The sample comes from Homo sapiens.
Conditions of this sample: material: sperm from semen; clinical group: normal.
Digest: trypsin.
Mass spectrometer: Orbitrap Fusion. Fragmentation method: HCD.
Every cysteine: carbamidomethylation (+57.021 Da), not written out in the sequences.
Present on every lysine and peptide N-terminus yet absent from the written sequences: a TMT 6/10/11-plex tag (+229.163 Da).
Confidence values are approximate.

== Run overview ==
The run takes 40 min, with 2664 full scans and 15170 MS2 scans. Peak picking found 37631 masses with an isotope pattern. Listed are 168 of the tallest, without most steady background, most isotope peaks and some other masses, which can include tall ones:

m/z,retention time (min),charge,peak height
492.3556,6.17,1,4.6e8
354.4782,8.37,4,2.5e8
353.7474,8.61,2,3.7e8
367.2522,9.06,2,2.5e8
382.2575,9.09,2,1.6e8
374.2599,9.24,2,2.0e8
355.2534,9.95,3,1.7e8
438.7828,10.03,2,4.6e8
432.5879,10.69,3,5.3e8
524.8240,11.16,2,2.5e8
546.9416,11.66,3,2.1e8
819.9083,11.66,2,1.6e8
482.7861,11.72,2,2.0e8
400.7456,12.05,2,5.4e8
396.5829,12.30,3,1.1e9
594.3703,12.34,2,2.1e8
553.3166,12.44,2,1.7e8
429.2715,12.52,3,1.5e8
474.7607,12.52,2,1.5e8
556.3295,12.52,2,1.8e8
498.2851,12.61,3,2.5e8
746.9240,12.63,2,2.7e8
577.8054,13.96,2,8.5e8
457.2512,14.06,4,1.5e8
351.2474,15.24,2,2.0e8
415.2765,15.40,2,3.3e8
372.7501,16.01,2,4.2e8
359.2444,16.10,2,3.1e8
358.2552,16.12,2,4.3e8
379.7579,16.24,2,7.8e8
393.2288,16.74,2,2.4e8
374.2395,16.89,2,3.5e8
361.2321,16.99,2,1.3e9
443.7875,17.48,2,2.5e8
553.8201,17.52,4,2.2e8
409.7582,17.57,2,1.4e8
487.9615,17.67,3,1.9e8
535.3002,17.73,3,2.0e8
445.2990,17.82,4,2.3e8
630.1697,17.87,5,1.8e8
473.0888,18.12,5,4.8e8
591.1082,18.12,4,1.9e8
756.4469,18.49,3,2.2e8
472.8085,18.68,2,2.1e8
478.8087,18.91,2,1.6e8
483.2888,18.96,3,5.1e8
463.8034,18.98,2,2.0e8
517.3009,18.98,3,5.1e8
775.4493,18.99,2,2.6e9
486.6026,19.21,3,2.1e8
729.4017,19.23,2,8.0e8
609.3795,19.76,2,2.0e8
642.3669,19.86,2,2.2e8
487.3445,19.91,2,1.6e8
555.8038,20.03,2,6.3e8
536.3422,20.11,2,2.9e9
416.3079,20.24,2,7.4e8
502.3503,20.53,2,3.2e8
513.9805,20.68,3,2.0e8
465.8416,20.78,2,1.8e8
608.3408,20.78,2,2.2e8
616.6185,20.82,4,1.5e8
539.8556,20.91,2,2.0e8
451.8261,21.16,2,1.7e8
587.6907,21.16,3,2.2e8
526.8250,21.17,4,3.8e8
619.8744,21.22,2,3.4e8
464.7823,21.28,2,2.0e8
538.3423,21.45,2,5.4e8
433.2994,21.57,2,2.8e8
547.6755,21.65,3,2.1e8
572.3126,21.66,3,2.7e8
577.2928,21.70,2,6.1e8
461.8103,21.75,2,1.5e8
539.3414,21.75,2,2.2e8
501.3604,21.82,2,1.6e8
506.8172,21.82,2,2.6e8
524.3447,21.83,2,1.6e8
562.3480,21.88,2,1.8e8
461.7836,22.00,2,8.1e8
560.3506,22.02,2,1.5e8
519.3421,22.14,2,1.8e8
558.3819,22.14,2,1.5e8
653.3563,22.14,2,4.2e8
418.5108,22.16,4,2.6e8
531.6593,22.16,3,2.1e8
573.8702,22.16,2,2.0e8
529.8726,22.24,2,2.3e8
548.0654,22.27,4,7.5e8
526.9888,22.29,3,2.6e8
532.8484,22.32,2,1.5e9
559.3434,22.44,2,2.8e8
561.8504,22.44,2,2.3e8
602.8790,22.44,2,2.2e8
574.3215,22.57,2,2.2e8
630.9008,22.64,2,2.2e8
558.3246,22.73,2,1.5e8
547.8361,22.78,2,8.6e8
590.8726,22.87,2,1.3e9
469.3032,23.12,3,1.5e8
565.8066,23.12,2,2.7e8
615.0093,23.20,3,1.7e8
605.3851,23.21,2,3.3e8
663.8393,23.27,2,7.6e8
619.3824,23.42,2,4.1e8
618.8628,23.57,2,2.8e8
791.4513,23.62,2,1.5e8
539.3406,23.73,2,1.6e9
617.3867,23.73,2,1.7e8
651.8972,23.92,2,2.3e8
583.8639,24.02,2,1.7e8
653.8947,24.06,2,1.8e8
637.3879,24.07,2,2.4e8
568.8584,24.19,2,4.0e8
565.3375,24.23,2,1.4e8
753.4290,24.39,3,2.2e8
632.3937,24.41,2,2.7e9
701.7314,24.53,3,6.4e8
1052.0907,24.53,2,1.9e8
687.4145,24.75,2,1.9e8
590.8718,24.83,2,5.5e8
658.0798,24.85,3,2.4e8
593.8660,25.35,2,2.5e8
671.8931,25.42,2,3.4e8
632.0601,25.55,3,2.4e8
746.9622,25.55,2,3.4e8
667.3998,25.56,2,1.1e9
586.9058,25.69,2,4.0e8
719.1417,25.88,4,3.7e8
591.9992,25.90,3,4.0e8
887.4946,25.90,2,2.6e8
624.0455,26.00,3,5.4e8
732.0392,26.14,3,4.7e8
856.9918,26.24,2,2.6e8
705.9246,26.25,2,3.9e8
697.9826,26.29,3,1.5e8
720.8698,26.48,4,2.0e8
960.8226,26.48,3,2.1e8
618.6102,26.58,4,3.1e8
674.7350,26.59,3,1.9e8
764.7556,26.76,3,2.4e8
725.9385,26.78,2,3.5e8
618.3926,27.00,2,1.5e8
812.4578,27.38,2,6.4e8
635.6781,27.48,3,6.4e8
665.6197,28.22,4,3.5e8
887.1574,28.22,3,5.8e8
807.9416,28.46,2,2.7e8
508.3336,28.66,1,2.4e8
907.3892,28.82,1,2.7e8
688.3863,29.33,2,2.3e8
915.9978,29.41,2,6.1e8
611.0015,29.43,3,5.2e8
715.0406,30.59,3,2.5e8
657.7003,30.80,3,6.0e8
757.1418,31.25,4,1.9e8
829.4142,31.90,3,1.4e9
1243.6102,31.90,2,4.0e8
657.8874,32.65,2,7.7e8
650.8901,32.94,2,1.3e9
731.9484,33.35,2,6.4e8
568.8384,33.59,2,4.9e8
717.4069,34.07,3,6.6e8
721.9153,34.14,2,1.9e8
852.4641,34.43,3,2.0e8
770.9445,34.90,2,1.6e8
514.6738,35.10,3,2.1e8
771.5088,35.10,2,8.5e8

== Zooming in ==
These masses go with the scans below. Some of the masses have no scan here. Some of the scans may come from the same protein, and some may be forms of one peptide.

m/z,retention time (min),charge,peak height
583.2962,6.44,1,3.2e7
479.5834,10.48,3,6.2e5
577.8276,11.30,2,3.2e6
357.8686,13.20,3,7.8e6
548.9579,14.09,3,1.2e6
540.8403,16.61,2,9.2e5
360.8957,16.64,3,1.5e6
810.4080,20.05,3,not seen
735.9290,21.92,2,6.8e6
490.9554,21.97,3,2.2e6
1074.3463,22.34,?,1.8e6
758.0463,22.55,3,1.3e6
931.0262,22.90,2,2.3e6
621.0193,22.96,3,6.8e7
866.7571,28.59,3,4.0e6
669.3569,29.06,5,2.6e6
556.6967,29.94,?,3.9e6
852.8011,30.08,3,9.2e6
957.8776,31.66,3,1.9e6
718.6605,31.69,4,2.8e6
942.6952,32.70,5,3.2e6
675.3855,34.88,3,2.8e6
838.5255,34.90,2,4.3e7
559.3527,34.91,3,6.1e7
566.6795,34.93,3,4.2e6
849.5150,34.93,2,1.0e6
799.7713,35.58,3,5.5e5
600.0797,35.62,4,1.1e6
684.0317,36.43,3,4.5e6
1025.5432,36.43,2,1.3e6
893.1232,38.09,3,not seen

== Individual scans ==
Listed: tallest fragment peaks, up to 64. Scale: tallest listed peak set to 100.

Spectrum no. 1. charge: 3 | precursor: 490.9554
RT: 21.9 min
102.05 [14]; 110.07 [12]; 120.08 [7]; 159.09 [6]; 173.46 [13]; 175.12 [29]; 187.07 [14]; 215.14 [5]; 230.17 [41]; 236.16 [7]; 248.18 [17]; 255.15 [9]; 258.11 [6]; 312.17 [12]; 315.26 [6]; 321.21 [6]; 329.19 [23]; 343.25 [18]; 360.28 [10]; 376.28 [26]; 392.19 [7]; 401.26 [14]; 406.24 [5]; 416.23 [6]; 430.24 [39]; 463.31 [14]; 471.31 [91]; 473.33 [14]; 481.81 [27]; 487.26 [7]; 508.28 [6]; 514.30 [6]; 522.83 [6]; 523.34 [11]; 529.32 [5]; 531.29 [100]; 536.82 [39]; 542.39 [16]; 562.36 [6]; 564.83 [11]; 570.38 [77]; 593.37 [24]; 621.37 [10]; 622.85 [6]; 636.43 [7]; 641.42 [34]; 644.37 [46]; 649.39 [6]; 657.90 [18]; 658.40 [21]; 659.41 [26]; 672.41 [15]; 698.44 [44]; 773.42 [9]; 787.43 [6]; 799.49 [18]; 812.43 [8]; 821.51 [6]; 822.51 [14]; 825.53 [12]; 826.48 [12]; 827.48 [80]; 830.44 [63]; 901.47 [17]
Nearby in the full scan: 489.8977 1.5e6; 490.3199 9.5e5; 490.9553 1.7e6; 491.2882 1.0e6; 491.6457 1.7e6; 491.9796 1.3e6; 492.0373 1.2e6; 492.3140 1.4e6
Candidates, best first:
- LQVAGEITTGPR, 0.99
From: Electrogenic aspartate/glutamate antiporter SLC25A12, mitochondrial (SLC25A12, O75746) (or a close relative)
Identified fragments: 175.12: y1+ | 329.19: y3+ | 430.24: y4+ | 531.29: y5+ | 644.37: y6+ | 773.42: y7+ | 830.44: y8+ | 901.47: y9+ | 343.25: b1+ | 471.31: b2+ | 570.38: b3+ | 641.42: b4+ | 698.44: b5+ | 827.48: b6+ | 255.15: y2-NH3+ | 312.17: y3-NH3+ | 812.43: y8-H2O+ | 315.26: a1+ | 542.39: a3+ | 799.49: a6+ | 187.07: internal GE | 215.14: internal IT | 258.11: internal AGE | 102.05: imm(E) | 230.17: cleaved tag

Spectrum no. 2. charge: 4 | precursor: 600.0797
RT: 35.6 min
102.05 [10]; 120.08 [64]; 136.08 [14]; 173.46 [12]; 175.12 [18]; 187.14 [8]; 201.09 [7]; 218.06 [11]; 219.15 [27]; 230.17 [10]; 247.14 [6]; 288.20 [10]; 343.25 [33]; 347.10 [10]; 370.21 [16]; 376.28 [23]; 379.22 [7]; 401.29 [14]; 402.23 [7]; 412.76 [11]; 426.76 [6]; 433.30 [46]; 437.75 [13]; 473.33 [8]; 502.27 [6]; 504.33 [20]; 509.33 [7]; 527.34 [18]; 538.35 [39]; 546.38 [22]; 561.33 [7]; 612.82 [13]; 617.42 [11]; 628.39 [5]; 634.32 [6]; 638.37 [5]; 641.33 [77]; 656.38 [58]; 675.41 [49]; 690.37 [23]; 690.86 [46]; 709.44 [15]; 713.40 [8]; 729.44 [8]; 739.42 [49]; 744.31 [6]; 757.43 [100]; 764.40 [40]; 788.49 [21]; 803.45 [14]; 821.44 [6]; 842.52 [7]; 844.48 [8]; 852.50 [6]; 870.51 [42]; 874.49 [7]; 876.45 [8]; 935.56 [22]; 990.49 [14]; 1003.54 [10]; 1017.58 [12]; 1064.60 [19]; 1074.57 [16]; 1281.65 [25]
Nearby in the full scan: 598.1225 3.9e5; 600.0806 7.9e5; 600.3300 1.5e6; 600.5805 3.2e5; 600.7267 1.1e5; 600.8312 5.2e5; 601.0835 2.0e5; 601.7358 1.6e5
Candidates, best first:
- LPSETIFVGCEFLHHLLR, 0.99
From: Gem-associated protein 4 (GEMIN4, P57678)
Identified fragments: 175.12: y1+ | 288.20: y2+ | 401.29: y3+ | 538.35: y4+ | 675.41: y5+ | 788.49: y6+ | 935.56: y7+ | 1064.60: y8+ | 612.82: y9++ | 1281.65: y10+ | 641.33: y10++ | 690.86: y11++ | 764.40: y12++ | 343.25: b1+ | 527.34: b3+ | 656.38: b4+ | 757.43: b5+ | 870.51: b6+ | 1017.58: b7+ | 509.33: b3-H2O+ | 638.37: b4-H2O+ | 739.42: b5-H2O+ | 852.50: b6-H2O+ | 628.39: a4+ | 729.44: a5+ | 842.52: a6+ | 218.06: internal GC | 219.15: internal FV-CO | 247.14: internal FV | 347.10: internal GCE | 102.05: imm(E) | 120.08: imm(F) | 230.17: cleaved tag

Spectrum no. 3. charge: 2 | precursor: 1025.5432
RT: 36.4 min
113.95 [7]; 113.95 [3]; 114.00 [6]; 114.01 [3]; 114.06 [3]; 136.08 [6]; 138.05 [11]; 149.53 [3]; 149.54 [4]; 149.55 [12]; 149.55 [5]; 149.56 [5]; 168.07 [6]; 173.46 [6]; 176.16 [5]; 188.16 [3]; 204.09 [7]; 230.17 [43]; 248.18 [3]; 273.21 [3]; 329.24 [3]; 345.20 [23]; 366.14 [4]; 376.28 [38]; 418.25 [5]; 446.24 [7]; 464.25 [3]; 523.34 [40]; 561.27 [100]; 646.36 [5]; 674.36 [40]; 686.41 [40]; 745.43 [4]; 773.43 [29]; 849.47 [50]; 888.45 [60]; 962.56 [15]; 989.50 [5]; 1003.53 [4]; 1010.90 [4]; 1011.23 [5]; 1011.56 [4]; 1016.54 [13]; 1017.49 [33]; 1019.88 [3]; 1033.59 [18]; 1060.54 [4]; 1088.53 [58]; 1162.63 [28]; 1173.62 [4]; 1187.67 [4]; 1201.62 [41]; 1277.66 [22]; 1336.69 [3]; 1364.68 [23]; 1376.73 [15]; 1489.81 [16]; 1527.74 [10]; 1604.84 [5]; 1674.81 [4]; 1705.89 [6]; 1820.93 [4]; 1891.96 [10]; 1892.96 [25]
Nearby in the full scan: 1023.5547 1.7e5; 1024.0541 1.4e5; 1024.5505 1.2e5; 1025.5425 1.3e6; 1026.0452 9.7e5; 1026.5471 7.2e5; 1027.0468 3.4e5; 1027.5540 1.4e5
Candidates, best first:
- DTDIVDEAIYYFK, 0.99
From: Actin-related protein 2/3 complex subunit 3 (ARPC3, O15145)
Identified fragments: 376.28: y1+ | 523.34: y2+ | 686.41: y3+ | 849.47: y4+ | 962.56: y5+ | 1033.59: y6+ | 1162.63: y7+ | 1277.66: y8+ | 1376.73: y9+ | 1489.81: y10+ | 1604.84: y11+ | 1705.89: y12+ | 345.20: b1+ | 446.24: b2+ | 561.27: b3+ | 674.36: b4+ | 773.43: b5+ | 888.45: b6+ | 1017.49: b7+ | 1088.53: b8+ | 1201.62: b9+ | 1364.68: b10+ | 1527.74: b11+ | 1674.81: b12+ | 418.25: a2+ | 646.36: a4+ | 745.43: a5+ | 989.50: a7+ | 1060.54: a8+ | 1173.62: a9+ | 1336.69: a10+ | 1016.54: prec-H2O++ | 136.08: imm(Y) | 230.17: cleaved tag

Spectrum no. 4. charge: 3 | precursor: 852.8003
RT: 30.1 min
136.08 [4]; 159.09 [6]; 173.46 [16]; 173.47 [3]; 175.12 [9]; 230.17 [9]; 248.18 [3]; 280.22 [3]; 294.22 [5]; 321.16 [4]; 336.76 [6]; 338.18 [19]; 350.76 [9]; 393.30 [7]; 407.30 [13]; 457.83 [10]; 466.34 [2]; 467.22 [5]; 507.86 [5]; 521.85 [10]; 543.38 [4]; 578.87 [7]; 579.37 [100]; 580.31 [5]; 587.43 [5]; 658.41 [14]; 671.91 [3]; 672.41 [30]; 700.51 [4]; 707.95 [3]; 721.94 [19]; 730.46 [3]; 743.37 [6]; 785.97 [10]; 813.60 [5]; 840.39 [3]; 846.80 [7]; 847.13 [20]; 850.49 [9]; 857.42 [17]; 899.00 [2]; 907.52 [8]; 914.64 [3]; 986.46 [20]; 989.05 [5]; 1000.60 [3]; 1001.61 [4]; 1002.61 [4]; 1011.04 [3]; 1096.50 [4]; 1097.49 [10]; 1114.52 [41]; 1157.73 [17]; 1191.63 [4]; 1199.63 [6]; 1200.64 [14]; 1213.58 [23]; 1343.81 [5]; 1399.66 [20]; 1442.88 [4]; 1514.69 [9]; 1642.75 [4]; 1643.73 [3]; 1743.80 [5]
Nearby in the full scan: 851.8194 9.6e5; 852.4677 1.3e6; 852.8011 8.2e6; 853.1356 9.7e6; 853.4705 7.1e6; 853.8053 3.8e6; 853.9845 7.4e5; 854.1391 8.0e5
Candidates, best first:
- KLLTQDWVQENYLEYR, 0.99
From: Melanoma-associated antigen 4 (MAGEA4, P43358) (or a close relative)
Identified fragments: 175.12: y1+ | 338.18: y2+ | 467.22: y3+ | 580.31: y4+ | 743.37: y5+ | 857.42: y6+ | 986.46: y7+ | 1114.52: y8+ | 1213.58: y9+ | 1399.66: y10+ | 1514.69: y11+ | 1642.75: y12+ | 1743.80: y13+ | 587.43: b1+ | 294.22: b1++ | 700.51: b2+ | 350.76: b2++ | 813.60: b3+ | 407.30: b3++ | 914.64: b4+ | 457.83: b4++ | 521.85: b5++ | 1157.73: b6+ | 579.37: b6++ | 1343.81: b7+ | 672.41: b7++ | 1442.88: b8+ | 721.94: b8++ | 785.97: b9++ | 850.49: b10++ | 907.52: b11++ | 989.05: b12++ | 321.16: y2-NH3+ | 840.39: y6-NH3+ | 1096.50: y8-H2O+ | 1097.49: y8-NH3+ | 899.00: b11-NH3++ | 846.80: prec-H2O+++ | 847.13: prec-NH3+++ | 136.08: imm(Y) | 159.09: imm(W) | 230.17: cleaved tag

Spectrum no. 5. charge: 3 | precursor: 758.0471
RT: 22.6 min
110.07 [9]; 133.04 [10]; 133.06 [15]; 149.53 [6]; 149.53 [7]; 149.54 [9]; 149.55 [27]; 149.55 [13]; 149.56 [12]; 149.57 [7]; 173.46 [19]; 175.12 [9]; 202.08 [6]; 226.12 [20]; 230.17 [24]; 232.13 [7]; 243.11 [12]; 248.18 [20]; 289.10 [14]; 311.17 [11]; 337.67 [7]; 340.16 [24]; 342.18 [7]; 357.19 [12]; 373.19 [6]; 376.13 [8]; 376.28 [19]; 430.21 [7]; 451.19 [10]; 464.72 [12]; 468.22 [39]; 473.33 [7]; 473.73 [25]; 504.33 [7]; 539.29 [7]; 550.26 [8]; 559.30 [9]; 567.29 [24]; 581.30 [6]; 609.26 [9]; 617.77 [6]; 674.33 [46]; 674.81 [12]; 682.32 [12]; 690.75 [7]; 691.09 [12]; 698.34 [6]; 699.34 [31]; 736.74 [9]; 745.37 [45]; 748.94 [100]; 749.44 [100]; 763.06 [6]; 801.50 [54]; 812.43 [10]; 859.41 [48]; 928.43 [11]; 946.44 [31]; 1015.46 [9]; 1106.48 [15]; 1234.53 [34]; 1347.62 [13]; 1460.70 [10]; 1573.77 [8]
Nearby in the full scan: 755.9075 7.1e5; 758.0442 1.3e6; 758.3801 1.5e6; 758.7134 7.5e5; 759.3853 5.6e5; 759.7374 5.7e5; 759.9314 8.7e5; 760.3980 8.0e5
Candidates, best first:
- NTNDANSCQIIIPQNQVN, 0.99
From: Rab GDP dissociation inhibitor beta (GDI2, P50395) (or a close relative)
Identified fragments: 133.06: y1+ | 232.13: y2+ | 699.34: y6+ | 812.43: y7+ | 559.30: b3+ | 674.33: b4+ | 745.37: b5+ | 859.41: b6+ | 946.44: b7+ | 1106.48: b8+ | 1234.53: b9+ | 1347.62: b10+ | 1460.70: b11+ | 342.18: y3-H2O+ | 682.32: y6-NH3+ | 928.43: b7-H2O+ | 340.16: internal PQN | 376.13: internal SCQ | 468.22: internal PQNQ | 567.29: internal PQNQV | 133.04: imm(C(cam)) | 230.17: cleaved tag

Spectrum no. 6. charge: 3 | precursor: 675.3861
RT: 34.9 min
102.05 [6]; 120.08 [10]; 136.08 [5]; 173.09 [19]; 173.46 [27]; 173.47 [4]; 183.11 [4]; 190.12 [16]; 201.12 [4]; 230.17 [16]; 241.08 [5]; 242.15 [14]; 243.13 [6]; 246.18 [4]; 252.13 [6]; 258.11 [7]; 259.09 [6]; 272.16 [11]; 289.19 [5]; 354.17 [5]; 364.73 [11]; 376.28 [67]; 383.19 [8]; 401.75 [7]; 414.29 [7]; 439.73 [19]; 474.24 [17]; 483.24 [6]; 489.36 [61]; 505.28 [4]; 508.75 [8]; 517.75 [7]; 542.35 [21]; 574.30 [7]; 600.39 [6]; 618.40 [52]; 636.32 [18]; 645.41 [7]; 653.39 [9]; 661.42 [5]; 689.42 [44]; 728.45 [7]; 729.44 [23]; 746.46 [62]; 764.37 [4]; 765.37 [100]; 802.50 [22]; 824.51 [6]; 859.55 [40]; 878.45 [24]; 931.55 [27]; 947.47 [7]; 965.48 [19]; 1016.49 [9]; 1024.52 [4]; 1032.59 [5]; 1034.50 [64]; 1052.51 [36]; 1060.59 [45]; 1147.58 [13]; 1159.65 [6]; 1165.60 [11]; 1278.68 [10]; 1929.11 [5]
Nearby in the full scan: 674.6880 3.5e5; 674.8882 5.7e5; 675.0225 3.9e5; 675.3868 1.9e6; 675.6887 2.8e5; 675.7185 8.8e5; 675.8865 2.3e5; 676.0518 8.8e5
Candidates, best first:
- TSSMEISSILQELK, 0.99
From: Centrosomal protein of 170 kDa (CEP170, Q5SW79) (or a close relative)
Identified fragments: 376.28: y1+ | 489.36: y2+ | 618.40: y3+ | 746.46: y4+ | 859.55: y5+ | 505.28: b3+ | 636.32: b4+ | 765.37: b5+ | 878.45: b6+ | 965.48: b7+ | 1052.51: b8+ | 1165.60: b9+ | 1278.68: b10+ | 600.39: y3-H2O+ | 728.45: y4-H2O+ | 729.44: y4-NH3+ | 364.73: y4-H2O++ | 947.47: b7-H2O+ | 1034.50: b8-H2O+ | 1147.58: b9-H2O+ | 1024.52: a8+ | 183.11: internal IS-H2O | 201.12: internal IS | 242.15: internal LQ | 243.13: internal EI | 258.11: internal QE | 102.05: imm(E) | 230.17: cleaved tag

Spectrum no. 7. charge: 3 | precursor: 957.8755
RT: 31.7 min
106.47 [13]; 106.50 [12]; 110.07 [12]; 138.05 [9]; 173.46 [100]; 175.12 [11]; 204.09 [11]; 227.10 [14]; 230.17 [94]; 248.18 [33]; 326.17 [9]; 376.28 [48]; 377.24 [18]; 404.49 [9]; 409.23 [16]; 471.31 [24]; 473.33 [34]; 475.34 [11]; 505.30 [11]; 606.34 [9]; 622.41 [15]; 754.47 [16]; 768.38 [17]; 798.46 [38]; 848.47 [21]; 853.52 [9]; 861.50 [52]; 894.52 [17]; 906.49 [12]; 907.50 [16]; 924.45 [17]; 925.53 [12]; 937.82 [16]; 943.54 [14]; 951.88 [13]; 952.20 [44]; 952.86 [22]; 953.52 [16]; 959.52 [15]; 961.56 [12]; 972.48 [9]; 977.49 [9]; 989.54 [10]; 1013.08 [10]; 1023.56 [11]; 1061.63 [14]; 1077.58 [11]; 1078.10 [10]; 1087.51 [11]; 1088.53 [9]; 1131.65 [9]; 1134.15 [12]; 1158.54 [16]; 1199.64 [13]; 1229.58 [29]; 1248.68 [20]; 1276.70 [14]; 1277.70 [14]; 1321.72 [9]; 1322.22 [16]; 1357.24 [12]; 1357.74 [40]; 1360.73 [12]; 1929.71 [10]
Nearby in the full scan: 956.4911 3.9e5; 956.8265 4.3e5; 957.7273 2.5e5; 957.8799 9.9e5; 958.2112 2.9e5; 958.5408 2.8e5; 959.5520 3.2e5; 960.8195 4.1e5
Candidates, best first:
- FGATLEIVTDKSQEGSQFVK, 0.99
From: Eukaryotic peptide chain release factor subunit 1 (ETF1, P62495)
Identified fragments: 376.28: y1+ | 475.34: y2+ | 622.41: y3+ | 894.52: y6+ | 1023.56: y7+ | 798.46: y10++ | 906.49: y12++ | 377.24: b1+ | 505.30: b3+ | 606.34: b4+ | 848.47: b6+ | 961.56: b7+ | 1276.70: b10+ | 1248.68: b19++ | 943.54: b7-H2O+ | 951.88: prec-H2O+++ | 952.20: prec-NH3+++ | 230.17: cleaved tag | 1277.70: b10+ isotope

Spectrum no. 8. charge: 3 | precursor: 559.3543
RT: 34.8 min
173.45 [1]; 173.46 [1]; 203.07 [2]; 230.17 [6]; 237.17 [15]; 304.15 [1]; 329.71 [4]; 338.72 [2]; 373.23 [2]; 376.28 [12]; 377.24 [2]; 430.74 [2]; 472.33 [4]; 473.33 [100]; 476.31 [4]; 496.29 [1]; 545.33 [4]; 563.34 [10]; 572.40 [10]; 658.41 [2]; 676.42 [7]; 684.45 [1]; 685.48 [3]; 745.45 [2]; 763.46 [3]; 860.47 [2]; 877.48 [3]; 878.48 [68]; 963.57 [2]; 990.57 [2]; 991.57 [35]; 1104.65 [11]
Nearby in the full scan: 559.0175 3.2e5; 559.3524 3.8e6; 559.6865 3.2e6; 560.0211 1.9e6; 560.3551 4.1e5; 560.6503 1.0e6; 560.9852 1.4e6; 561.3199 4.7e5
Candidates, best first:
- FVSISDLLVPK, 0.99
From: Rab GDP dissociation inhibitor beta (GDI2, P50395)
Identified fragments: 376.28: y1+ | 473.33: y2+ | 237.17: y2++ | 572.40: y3+ | 685.48: y4+ | 377.24: b1+ | 476.31: b2+ | 563.34: b3+ | 676.42: b4+ | 763.46: b5+ | 878.48: b6+ | 991.57: b7+ | 1104.65: b8+ | 545.33: b3-H2O+ | 658.41: b4-H2O+ | 745.45: b5-H2O+ | 860.47: b6-H2O+ | 963.57: a7+ | 203.07: internal SD | 230.17: cleaved tag

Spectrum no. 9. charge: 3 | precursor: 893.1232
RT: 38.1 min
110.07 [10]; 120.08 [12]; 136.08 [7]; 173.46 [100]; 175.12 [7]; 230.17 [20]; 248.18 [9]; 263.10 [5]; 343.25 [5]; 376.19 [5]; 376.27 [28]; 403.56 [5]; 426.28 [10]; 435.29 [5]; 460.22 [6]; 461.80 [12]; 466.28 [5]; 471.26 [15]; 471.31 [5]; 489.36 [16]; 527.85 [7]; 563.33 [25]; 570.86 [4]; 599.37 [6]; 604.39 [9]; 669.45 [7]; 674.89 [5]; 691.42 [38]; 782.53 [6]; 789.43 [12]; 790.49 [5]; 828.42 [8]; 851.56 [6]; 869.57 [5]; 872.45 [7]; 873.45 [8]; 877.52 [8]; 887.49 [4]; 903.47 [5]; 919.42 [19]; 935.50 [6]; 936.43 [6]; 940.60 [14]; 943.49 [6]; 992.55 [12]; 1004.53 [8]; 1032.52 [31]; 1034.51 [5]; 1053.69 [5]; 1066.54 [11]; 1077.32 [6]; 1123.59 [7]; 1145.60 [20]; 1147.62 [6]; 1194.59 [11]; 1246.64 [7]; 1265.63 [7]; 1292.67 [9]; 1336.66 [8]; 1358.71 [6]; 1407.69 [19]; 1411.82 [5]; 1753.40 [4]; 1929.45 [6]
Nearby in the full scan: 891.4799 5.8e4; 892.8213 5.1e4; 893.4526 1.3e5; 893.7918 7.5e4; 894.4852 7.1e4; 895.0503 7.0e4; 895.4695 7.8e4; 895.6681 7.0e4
Candidates, best first:
- LQQCCILFDFMDSVSDLK, 0.99
From: Serine/threonine-protein phosphatase 2A 56 kDa regulatory subunit alpha isoform (PPP2R5A, Q15172)
Identified fragments: 376.27: y1+ | 489.36: y2+ | 604.39: y3+ | 691.42: y4+ | 790.49: y5+ | 877.52: y6+ | 992.55: y7+ | 1123.59: y8+ | 343.25: b1+ | 471.31: b2+ | 599.37: b3+ | 919.42: b5+ | 1032.52: b6+ | 1145.60: b7+ | 1292.67: b8+ | 1407.69: b9+ | 376.19: internal LFD | 120.08: imm(F) | 230.17: cleaved tag
Likely also present: ILGGVISAISEAAAQYNPEPPPPR (3+, m/z 892.83): 175.12: y1+ | 466.28: y4+ | 563.33: y5+ | 669.45: b5+ | 782.53: b6+ | 789.43: y7+ | 869.57: b7+ | 903.47: y8+ | 940.60: b8+ | 1194.59: y10+ | 1265.63: y11+ | 1336.66: y12+

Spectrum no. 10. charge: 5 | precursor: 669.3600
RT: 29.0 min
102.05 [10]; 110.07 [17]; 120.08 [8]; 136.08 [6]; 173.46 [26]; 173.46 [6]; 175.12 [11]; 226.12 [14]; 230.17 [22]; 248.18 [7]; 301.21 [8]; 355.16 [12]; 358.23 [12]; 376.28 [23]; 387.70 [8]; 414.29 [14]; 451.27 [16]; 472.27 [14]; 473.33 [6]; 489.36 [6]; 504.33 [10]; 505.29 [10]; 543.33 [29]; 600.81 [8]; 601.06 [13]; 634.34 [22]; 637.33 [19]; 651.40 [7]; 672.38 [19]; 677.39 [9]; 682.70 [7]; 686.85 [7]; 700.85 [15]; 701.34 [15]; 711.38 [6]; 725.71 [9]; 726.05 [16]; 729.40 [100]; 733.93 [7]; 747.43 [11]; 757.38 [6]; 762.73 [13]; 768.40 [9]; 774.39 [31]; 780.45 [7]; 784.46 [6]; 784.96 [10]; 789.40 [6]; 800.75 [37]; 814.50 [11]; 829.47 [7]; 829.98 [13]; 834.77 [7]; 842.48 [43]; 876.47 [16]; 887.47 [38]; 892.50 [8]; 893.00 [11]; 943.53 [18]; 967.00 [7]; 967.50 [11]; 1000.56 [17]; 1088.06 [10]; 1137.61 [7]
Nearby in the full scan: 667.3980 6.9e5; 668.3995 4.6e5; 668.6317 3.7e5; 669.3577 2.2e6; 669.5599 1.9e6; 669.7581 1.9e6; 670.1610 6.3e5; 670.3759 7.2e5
Candidates, best first:
- ALEEGLTPQEICDKYHIIHADIYR, 0.99
From: Methionine--tRNA ligase, cytoplasmic (MARS1, P56192)
Identified fragments: 175.12: y1+ | 451.27: y3+ | 637.33: y5+ | 774.39: y6+ | 387.70: y6++ | 887.47: y7+ | 1000.56: y8+ | 1137.61: y9+ | 829.47: y11++ | 967.00: y13++ | 682.70: y14+++ | 1088.06: y15++ | 725.71: y15+++ | 768.40: y16+++ | 800.75: y17+++ | 301.21: b1+ | 414.29: b2+ | 543.33: b3+ | 672.38: b4+ | 729.40: b5+ | 842.48: b6+ | 943.53: b7+ | 711.38: b5-H2O+ | 226.12: internal PQ | 355.16: internal PQE | 102.05: imm(E) | 110.07: imm(H) | 136.08: imm(Y) | 230.17: cleaved tag | 726.05: y15+++ isotope | 829.98: y11++ isotope | 967.50: y13++ isotope

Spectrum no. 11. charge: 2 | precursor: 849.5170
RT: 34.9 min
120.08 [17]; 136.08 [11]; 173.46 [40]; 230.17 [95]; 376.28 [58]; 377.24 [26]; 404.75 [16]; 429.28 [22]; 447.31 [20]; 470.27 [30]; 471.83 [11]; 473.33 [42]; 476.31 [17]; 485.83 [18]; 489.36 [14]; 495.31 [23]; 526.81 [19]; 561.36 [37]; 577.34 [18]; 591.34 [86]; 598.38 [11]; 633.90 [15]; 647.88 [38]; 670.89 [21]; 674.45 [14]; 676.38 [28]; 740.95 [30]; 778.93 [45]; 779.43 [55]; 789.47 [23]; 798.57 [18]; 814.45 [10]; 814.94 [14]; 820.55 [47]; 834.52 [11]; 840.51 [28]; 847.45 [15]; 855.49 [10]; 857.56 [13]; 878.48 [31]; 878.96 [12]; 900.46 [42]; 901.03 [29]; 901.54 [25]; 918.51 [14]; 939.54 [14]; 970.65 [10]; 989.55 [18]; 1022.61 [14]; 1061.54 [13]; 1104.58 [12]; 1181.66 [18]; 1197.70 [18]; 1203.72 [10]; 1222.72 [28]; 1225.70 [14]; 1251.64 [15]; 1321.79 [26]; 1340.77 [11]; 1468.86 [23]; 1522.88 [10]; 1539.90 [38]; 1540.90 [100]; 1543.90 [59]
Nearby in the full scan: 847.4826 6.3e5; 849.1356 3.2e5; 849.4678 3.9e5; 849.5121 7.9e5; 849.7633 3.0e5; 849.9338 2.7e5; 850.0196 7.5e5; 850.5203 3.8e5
Against scan 8, this peptide measures about 21.98 Da heavier. Shared peaks include that scan's b1+, b2+, y1+ and y2+. Shifted by that mass: scan 8's b6+ to 900.46.
Candidates, best first:
- FVSISDLLVPK and a sodium ion in place of a proton (+21.982 Da), position not fixed by the fragments, 0.90
From: Rab GDP dissociation inhibitor beta (GDI2, P50395)
Identified fragments: 376.28: y1+ | 473.33: y2+ | 798.57: y5+ | 1022.61: y7+ | 1222.72: y9+ | 1321.79: y10+ | 377.24: b1+ | 476.31: b2+ | 900.46: b6+ | 1225.70: b9+ | 1197.70: a9+ | 840.51: prec-H2O++ | 120.08: imm(F) | 230.17: cleaved tag

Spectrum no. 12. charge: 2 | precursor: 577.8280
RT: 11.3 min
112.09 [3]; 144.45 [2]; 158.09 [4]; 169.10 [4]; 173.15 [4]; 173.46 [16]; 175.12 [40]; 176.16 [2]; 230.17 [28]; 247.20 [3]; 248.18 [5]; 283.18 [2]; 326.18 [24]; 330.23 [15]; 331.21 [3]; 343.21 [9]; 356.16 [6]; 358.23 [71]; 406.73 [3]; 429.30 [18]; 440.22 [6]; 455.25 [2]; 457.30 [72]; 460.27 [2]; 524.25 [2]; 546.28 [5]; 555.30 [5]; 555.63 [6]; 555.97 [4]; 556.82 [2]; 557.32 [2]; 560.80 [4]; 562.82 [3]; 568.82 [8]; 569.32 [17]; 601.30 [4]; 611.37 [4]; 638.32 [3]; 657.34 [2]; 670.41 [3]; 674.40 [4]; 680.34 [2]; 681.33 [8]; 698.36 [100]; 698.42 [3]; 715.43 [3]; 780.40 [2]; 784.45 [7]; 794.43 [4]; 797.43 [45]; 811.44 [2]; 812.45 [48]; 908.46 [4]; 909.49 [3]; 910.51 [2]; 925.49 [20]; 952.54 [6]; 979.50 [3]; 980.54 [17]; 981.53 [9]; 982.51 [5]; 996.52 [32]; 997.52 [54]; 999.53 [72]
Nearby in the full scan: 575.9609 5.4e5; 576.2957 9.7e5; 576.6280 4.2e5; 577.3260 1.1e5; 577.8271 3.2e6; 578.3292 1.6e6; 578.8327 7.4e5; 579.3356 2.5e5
Candidates, best first:
- QVPGSNPAR, 0.99
From: Melanoma-associated antigen 4 (MAGEA4, P43358)
Identified fragments: 175.12: y1+ | 343.21: y3+ | 601.30: y6+ | 698.36: y7+ | 797.43: y8+ | 358.23: b1+ | 457.30: b2+ | 611.37: b4+ | 812.45: b6+ | 980.54: b8+ | 158.09: y1-NH3+ | 326.18: y3-NH3+ | 440.22: y4-NH3+ | 680.34: y7-H2O+ | 681.33: y7-NH3+ | 780.40: y8-NH3+ | 794.43: b6-H2O+ | 330.23: a1+ | 429.30: a2+ | 784.45: a6+ | 952.54: a8+ | 568.82: prec-H2O++ | 569.32: prec-NH3++ | 169.10: internal PA | 356.16: internal PGSN | 524.25: internal PGSNPA | 112.09: imm(R-NH3) | 230.17: cleaved tag

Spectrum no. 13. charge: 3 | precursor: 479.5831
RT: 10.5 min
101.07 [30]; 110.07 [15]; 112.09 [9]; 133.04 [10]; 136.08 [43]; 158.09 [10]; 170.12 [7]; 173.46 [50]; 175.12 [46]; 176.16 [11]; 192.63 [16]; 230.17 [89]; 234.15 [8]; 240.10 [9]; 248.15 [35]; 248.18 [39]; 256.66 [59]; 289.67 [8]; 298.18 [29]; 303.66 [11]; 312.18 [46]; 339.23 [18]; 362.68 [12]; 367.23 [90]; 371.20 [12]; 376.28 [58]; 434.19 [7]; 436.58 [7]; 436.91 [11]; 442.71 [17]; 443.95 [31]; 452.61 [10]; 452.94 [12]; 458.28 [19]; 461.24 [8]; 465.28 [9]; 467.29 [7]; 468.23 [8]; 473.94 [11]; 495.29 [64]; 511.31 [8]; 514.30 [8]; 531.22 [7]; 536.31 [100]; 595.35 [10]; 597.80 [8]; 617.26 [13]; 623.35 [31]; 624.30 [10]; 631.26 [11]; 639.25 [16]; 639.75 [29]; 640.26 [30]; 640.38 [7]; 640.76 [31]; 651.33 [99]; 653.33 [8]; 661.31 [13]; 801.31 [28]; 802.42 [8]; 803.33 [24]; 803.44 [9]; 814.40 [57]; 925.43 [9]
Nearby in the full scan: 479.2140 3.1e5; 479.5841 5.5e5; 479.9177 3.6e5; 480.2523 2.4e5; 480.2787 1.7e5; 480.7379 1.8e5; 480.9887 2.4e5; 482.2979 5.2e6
Candidates, best first:
- HQQYDCK, 0.99
From: Active breakpoint cluster region-related protein (ABR, Q12979)
Identified fragments: 376.28: y1+ | 536.31: y2+ | 651.33: y3+ | 814.40: y4+ | 367.23: b1+ | 495.29: b2+ | 248.15: b2++ | 623.35: b3+ | 312.18: b3++ | 925.43: y5-NH3+ | 303.66: b3-NH3++ | 442.71: b5-NH3++ | 339.23: a1+ | 467.29: a2+ | 595.35: a3+ | 101.07: imm(Q) | 110.07: imm(H) | 133.04: imm(C(cam)) | 136.08: imm(Y) | 230.17: cleaved tag

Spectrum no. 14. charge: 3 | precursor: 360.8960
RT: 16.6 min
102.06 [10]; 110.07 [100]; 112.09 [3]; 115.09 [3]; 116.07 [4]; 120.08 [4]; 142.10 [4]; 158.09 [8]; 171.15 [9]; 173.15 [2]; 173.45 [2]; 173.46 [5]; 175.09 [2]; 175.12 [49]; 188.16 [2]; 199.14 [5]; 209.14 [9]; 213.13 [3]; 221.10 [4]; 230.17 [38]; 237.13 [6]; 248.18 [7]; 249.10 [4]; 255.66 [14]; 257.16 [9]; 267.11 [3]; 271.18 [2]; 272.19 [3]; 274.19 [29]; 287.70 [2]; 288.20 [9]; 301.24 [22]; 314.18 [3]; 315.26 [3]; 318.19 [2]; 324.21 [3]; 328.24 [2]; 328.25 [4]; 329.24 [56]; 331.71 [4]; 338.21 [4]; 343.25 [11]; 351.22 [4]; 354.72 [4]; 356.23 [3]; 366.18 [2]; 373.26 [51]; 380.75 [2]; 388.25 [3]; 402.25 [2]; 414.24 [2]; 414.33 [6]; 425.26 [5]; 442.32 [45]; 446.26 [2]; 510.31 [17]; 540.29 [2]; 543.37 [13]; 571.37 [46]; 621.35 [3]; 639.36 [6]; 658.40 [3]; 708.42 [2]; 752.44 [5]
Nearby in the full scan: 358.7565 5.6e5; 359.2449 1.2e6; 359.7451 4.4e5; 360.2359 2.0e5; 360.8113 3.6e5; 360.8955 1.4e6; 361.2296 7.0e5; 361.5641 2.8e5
Candidates, best first:
- VLEHVVR, 0.99
From: Melanoma-associated antigen 4 (MAGEA4, P43358) (or a close relative)
Identified fragments: 175.12: y1+ | 274.19: y2+ | 373.26: y3+ | 510.31: y4+ | 255.66: y4++ | 639.36: y5+ | 752.44: y6+ | 329.24: b1+ | 442.32: b2+ | 571.37: b3+ | 708.42: b4+ | 354.72: b4++ | 158.09: y1-NH3+ | 257.16: y2-NH3+ | 356.23: y3-NH3+ | 621.35: y5-H2O+ | 301.24: a1+ | 414.33: a2+ | 543.37: a3+ | 171.15: internal VV-CO | 199.14: internal VV | 209.14: internal HV-CO | 237.13: internal HV | 249.10: internal EH-H2O | 267.11: internal EH | 366.18: internal EHV | 102.06: imm(E) | 110.07: imm(H) | 112.09: imm(R-NH3) | 230.17: cleaved tag

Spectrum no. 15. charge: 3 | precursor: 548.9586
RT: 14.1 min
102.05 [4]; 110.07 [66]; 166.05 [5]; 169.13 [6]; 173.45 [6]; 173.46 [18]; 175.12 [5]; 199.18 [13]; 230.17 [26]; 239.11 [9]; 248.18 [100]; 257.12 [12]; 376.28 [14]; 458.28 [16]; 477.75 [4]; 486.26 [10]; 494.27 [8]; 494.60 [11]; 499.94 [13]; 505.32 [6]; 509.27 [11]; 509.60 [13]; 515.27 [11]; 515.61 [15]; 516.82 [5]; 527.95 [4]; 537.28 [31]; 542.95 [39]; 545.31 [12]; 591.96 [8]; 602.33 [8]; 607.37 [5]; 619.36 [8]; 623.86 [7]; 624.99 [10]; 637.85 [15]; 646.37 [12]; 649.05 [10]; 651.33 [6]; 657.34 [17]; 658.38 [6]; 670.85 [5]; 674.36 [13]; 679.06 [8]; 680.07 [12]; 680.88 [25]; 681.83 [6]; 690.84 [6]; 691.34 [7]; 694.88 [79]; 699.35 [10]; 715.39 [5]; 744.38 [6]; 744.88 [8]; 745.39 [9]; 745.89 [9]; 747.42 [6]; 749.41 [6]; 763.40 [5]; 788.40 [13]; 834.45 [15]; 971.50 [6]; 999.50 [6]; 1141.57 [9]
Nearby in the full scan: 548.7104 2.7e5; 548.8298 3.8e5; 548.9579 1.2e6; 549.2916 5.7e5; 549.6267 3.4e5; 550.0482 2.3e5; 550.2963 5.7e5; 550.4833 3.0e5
Candidates, best first: no confident match

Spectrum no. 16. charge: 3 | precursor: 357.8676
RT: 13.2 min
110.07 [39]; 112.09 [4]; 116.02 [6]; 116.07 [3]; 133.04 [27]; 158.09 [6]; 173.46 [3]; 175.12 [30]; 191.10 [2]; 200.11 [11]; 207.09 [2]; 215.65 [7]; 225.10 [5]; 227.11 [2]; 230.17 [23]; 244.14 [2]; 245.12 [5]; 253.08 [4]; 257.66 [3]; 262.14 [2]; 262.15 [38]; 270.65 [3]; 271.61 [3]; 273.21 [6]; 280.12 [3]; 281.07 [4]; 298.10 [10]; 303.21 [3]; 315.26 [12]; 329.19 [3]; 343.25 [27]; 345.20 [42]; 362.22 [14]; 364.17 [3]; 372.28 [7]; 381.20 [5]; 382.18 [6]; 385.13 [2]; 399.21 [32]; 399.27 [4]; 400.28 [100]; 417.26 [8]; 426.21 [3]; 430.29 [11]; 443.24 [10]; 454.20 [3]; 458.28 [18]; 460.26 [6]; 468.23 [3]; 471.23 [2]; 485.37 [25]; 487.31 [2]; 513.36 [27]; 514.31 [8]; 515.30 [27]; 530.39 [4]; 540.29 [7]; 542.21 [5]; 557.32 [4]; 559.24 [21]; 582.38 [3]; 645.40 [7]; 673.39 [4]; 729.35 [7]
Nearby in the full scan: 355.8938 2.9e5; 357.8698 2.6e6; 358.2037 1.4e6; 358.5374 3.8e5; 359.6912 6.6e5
Candidates, best first:
- LGLCHSR, 0.90
From: Spermatogenesis-associated protein 3 (SPATA3, Q8NHX4)
Identified fragments: 175.12: y1+ | 262.15: y2+ | 399.21: y3+ | 200.11: y3++ | 559.24: y4+ | 280.12: y4++ | 729.35: y6+ | 343.25: b1+ | 400.28: b2+ | 513.36: b3+ | 673.39: b4+ | 158.09: y1-NH3+ | 244.14: y2-H2O+ | 245.12: y2-NH3+ | 381.20: y3-H2O+ | 382.18: y3-NH3+ | 191.10: y3-H2O++ | 542.21: y4-NH3+ | 271.61: y4-NH3++ | 315.26: a1+ | 372.28: a2+ | 485.37: a3+ | 645.40: a4+ | 207.09: internal HS-H2O | 225.10: internal HS | 298.10: internal CH | 385.13: internal CHS | 110.07: imm(H) | 112.09: imm(R-NH3) | 133.04: imm(C(cam)) | 230.17: cleaved tag

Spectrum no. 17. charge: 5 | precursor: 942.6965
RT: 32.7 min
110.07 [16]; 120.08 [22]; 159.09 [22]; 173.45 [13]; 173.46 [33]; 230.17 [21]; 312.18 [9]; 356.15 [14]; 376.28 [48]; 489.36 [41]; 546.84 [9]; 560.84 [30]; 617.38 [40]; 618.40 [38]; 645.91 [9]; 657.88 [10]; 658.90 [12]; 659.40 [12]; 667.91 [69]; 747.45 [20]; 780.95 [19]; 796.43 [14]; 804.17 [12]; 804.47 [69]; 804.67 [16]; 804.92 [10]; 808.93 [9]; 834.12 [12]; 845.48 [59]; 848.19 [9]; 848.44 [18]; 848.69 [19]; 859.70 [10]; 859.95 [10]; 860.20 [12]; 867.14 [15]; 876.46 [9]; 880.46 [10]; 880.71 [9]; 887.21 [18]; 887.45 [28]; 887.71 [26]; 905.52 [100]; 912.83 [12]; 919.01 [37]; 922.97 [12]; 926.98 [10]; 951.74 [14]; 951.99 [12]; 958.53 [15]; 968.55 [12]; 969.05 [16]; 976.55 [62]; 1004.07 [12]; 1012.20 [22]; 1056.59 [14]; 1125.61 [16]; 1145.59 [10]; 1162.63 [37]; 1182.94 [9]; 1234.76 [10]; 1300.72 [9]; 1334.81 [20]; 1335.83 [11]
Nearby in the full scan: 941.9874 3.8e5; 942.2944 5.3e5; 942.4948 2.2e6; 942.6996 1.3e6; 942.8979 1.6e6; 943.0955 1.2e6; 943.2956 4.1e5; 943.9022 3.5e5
Candidates, best first:
- FKETGVITPEEFVAAGDHLVHHCPTWQWATGEELK as its M+2 isotope, 0.98
From: Ubiquitin-like-conjugating enzyme ATG3 (ATG3, Q9NT62)
Identified fragments: 376.28: y1+ | 489.36: y2+ | 618.40: y3+ | 747.45: y4+ | 804.47: y5+ | 905.52: y6+ | 976.55: y7+ | 1162.63: y8+ | 560.84: b6++ | 617.38: b7++ | 1334.81: b8+ | 667.91: b8++ | 780.95: b10++ | 845.48: b11++ | 919.01: b12++ | 968.55: b13++ | 1004.07: b14++ | 1125.61: b17++ | 796.43: b18+++ | 834.12: b19+++ | 867.14: b20+++ | 912.83: b21+++ | 958.53: b22+++ | 1145.59: y8-NH3+ | 658.90: b8-H2O++ | 356.15: internal PEE | 110.07: imm(H) | 120.08: imm(F) | 159.09: imm(W) | 230.17: cleaved tag | 659.40: b8-H2O++ isotope | 969.05: b13++ isotope

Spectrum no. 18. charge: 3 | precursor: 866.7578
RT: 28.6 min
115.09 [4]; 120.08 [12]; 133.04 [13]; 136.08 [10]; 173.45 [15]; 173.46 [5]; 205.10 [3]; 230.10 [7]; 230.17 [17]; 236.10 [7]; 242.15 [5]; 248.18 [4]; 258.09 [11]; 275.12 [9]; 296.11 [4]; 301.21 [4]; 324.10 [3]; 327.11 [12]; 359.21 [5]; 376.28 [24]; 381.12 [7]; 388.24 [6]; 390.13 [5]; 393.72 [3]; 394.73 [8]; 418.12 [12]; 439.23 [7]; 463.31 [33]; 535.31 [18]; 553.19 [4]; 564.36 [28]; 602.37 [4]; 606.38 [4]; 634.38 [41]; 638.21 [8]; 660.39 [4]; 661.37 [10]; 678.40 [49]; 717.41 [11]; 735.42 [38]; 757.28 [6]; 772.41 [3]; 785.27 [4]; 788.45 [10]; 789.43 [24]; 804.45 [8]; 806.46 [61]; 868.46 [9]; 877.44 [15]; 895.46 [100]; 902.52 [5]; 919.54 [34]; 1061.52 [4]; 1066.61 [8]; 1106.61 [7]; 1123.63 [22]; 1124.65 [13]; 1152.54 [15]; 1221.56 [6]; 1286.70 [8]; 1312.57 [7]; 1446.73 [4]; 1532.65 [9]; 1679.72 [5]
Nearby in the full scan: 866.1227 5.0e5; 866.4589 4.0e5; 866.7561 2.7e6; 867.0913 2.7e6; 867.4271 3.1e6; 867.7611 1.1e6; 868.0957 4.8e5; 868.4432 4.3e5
Candidates, best first:
- ASFVTCPCCYGFIQNTSK, 0.99
From: Glutathione S-transferase C-terminal domain-containing protein (GSTCD, Q8NEC7)
Identified fragments: 376.28: y1+ | 463.31: y2+ | 564.36: y3+ | 678.40: y4+ | 806.46: y5+ | 919.54: y6+ | 1066.61: y7+ | 1123.63: y8+ | 1286.70: y9+ | 1446.73: y10+ | 301.21: b1+ | 388.24: b2+ | 535.31: b3+ | 634.38: b4+ | 735.42: b5+ | 895.46: b6+ | 1152.54: b8+ | 1312.57: b9+ | 1532.65: b11+ | 1679.72: b12+ | 660.39: y4-H2O+ | 661.37: y4-NH3+ | 788.45: y5-H2O+ | 789.43: y5-NH3+ | 394.73: y5-H2O++ | 902.52: y6-NH3+ | 1106.61: y8-NH3+ | 717.41: b5-H2O+ | 877.44: b6-H2O+ | 606.38: a4+ | 205.10: internal GF | 230.10: internal CP-CO | 242.15: internal IQ | 258.09: internal CP | 296.11: internal CY-CO | 324.10: internal CY | 381.12: internal CYG | 418.12: internal CPC | 638.21: internal PCCYG | 785.27: internal PCCYGF | 120.08: imm(F) | 133.04: imm(C(cam)) | 136.08: imm(Y) | 230.17: cleaved tag

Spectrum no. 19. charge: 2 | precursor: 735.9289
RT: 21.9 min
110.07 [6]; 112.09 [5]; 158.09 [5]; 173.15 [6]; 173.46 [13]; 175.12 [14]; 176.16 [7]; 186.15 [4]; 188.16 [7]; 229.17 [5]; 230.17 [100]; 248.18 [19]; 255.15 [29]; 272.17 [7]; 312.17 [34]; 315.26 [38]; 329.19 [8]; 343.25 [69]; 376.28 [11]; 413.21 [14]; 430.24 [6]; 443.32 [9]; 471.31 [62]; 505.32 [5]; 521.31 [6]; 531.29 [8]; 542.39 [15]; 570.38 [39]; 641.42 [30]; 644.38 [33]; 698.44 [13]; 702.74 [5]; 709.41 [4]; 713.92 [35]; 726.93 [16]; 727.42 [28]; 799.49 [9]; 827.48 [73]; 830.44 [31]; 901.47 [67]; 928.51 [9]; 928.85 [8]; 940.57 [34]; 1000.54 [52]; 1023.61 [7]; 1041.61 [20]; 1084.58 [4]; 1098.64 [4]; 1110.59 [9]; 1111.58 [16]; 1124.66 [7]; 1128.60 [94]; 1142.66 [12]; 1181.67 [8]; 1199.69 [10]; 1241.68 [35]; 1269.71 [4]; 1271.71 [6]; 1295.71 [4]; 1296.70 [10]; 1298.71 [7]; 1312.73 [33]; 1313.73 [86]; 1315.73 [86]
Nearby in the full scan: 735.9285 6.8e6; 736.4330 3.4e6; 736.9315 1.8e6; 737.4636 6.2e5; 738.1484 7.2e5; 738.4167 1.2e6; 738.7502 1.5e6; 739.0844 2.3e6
Same neutral mass as scan 1, at another charge and at about the same time. Shared peaks include scan 1's b6+, y1+, y3+, y4+, y5+, y6+, y8+ and y9+.
Candidates, best first:
- LQVAGEITTGPR, 0.99
From: Electrogenic aspartate/glutamate antiporter SLC25A12, mitochondrial (SLC25A12, O75746) (or a close relative)
Identified fragments: 175.12: y1+ | 272.17: y2+ | 329.19: y3+ | 430.24: y4+ | 531.29: y5+ | 644.38: y6+ | 830.44: y8+ | 901.47: y9+ | 1000.54: y10+ | 1128.60: y11+ | 343.25: b1+ | 471.31: b2+ | 570.38: b3+ | 641.42: b4+ | 698.44: b5+ | 827.48: b6+ | 940.57: b7+ | 1041.61: b8+ | 1142.66: b9+ | 1199.69: b10+ | 158.09: y1-NH3+ | 255.15: y2-NH3+ | 312.17: y3-NH3+ | 413.21: y4-NH3+ | 1110.59: y11-H2O+ | 1111.58: y11-NH3+ | 1023.61: b8-H2O+ | 1181.67: b10-H2O+ | 315.26: a1+ | 443.32: a2+ | 542.39: a3+ | 799.49: a6+ | 726.93: prec-H2O++ | 727.42: prec-NH3++ | 112.09: imm(R-NH3) | 230.17: cleaved tag

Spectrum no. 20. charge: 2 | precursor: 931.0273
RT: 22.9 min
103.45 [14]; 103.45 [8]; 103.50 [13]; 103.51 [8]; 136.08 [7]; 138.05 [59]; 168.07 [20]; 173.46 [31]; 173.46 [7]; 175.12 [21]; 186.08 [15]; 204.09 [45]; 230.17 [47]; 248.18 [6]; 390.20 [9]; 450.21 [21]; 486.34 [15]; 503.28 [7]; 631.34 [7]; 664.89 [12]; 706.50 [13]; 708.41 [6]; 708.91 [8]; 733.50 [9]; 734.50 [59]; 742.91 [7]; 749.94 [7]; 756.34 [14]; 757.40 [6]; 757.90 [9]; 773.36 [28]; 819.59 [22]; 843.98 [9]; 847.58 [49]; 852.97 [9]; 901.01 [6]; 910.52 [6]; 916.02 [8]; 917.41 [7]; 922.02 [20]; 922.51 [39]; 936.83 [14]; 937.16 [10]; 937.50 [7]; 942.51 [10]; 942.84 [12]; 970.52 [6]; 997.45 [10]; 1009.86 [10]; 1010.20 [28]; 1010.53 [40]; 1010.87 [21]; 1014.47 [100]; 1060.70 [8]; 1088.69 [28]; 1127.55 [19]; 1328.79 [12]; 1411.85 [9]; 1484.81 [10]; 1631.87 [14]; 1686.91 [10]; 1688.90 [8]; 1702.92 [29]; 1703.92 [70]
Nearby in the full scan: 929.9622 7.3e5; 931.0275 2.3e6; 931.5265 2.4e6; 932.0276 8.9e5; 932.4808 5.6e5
Candidates, best first:
- FKIPGSPPESMGR, 0.99
From: Rab GDP dissociation inhibitor beta (GDI2, P50395)
Identified fragments: 175.12: y1+ | 450.21: y4+ | 773.36: y7+ | 917.41: y9+ | 1014.47: y10+ | 1127.55: y11+ | 1484.81: y12+ | 742.91: y12++ | 734.50: b2+ | 847.58: b3+ | 1088.69: b6+ | 1411.85: b9+ | 749.94: b10++ | 756.34: y7-NH3+ | 997.45: y10-NH3+ | 706.50: a2+ | 819.59: a3+ | 1060.70: a6+ | 922.02: prec-H2O++ | 922.51: prec-NH3++ | 230.17: cleaved tag

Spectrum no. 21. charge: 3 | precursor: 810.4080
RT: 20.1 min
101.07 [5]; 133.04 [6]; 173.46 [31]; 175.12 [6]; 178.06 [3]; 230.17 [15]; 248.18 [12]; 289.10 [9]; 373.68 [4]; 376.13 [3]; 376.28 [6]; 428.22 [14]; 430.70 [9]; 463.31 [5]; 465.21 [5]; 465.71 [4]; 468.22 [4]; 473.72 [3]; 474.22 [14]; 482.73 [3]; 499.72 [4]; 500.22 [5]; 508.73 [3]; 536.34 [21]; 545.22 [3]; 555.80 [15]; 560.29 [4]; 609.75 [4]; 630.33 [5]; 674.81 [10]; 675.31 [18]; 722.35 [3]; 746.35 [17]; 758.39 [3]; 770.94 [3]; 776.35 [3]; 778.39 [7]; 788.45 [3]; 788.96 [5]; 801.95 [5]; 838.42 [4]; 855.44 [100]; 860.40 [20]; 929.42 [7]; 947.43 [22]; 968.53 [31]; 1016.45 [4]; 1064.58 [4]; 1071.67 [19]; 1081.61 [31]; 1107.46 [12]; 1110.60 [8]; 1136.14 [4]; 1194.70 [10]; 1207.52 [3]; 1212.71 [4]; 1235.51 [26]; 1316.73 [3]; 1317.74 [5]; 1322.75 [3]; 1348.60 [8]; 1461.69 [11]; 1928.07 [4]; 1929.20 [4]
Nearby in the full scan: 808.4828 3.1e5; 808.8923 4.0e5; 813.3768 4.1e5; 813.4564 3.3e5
Candidates, best first:
- N(deam)TNDANSCQIIIPQNQVNR, 0.50
- NTN(deam)DANSCQIIIPQNQVNR, 0.45
The peaks do not settle the modification site.
From: Rab GDP dissociation inhibitor beta (GDI2, P50395) (or a close relative)
Identified fragments (first sequence): 175.12: y1+ | 630.33: y5+ | 758.39: y6+ | 855.44: y7+ | 428.22: y7++ | 968.53: y8+ | 1081.61: y9+ | 1194.70: y10+ | 1322.75: y11+ | 560.29: b3+ | 675.31: b4+ | 746.35: b5+ | 860.40: b6+ | 947.43: b7+ | 1107.46: b8+ | 1235.51: b9+ | 1348.60: b10+ | 1461.69: b11+ | 838.42: y7-NH3+ | 1064.58: y9-NH3+ | 929.42: b7-H2O+ | 1207.52: a9+ | 289.10: internal CQ | 376.13: internal SCQ | 468.22: internal PQNQ | 101.07: imm(Q) | 133.04: imm(C(cam)) | 230.17: cleaved tag

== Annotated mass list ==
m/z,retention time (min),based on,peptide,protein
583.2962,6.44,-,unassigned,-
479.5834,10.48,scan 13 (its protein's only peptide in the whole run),HQQYDCK,ABR (rests on one peptide)
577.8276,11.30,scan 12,QVPGSNPAR,MAGEA4
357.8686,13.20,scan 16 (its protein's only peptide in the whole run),LGLCHSR,SPATA3 (rests on one peptide)
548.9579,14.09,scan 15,unassigned,-
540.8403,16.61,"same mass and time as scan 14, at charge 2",VLEHVVR,MAGEA4 (or a close relative)
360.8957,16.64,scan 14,VLEHVVR,MAGEA4 (or a close relative)
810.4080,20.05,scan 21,N(deam)TNDANSCQIIIPQNQVNR (site uncertain),GDI2 (or a close relative)
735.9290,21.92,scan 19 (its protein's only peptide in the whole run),LQVAGEITTGPR,SLC25A12 (or a close relative) (rests on one peptide)
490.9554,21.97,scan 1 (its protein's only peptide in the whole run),LQVAGEITTGPR,SLC25A12 (or a close relative) (rests on one peptide)
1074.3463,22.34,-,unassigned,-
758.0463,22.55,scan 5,NTNDANSCQIIIPQNQVN,GDI2 (or a close relative)
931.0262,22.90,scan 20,FKIPGSPPESMGR,GDI2
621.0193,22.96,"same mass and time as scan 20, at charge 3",FKIPGSPPESMGR,GDI2
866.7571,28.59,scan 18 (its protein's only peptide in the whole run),ASFVTCPCCYGFIQNTSK,GSTCD (rests on one peptide)
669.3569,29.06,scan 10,ALEEGLTPQEICDKYHIIHADIYR,MARS1
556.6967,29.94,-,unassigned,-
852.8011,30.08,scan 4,KLLTQDWVQENYLEYR,MAGEA4 (or a close relative)
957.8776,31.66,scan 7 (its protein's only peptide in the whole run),FGATLEIVTDKSQEGSQFVK,ETF1 (rests on one peptide)
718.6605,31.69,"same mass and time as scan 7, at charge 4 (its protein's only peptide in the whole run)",FGATLEIVTDKSQEGSQFVK,ETF1 (rests on one peptide)
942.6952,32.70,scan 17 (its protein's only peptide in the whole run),FKETGVITPEEFVAAGDHLVHHCPTWQWATGEELK as its M+2 isotope,ATG3 (rests on one peptide)
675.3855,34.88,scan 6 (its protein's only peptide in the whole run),TSSMEISSILQELK,CEP170 (or a close relative) (rests on one peptide)
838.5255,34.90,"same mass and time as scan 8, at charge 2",FVSISDLLVPK,GDI2
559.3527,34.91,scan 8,FVSISDLLVPK,GDI2
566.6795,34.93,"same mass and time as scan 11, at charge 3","FVSISDLLVPK plus a sodium ion in place of a proton (+21.982 Da), site not determined",GDI2
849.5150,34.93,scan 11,FVSISDLLVPK with a sodium ion in place of a proton (+21.982 Da) (unlocalised),GDI2
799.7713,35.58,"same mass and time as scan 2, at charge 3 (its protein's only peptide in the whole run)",LPSETIFVGCEFLHHLLR,GEMIN4 (rests on one peptide)
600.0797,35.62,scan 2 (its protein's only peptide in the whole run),LPSETIFVGCEFLHHLLR,GEMIN4 (rests on one peptide)
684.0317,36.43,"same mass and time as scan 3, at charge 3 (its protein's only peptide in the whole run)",DTDIVDEAIYYFK,ARPC3 (rests on one peptide)
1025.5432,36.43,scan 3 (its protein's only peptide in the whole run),DTDIVDEAIYYFK,ARPC3 (rests on one peptide)
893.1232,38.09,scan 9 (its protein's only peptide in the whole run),LQQCCILFDFMDSVSDLK,PPP2R5A (rests on one peptide)

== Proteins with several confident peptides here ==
- Scans 4, 12 and 14: 3 peptides of Melanoma-associated antigen 4 (MAGEA4, P43358). These scans cover residues 245-269 and 287-293 of its 317 residues. 2 of the peptides could also come from a close relative.
- Scans 5, 8, 11, 20 and 21: 4 peptides of Rab GDP dissociation inhibitor beta (GDI2, P50395). These scans cover residues 56-68, 310-328 and 380-390 of its 445 residues. 2 of the peptides could also come from a close relative.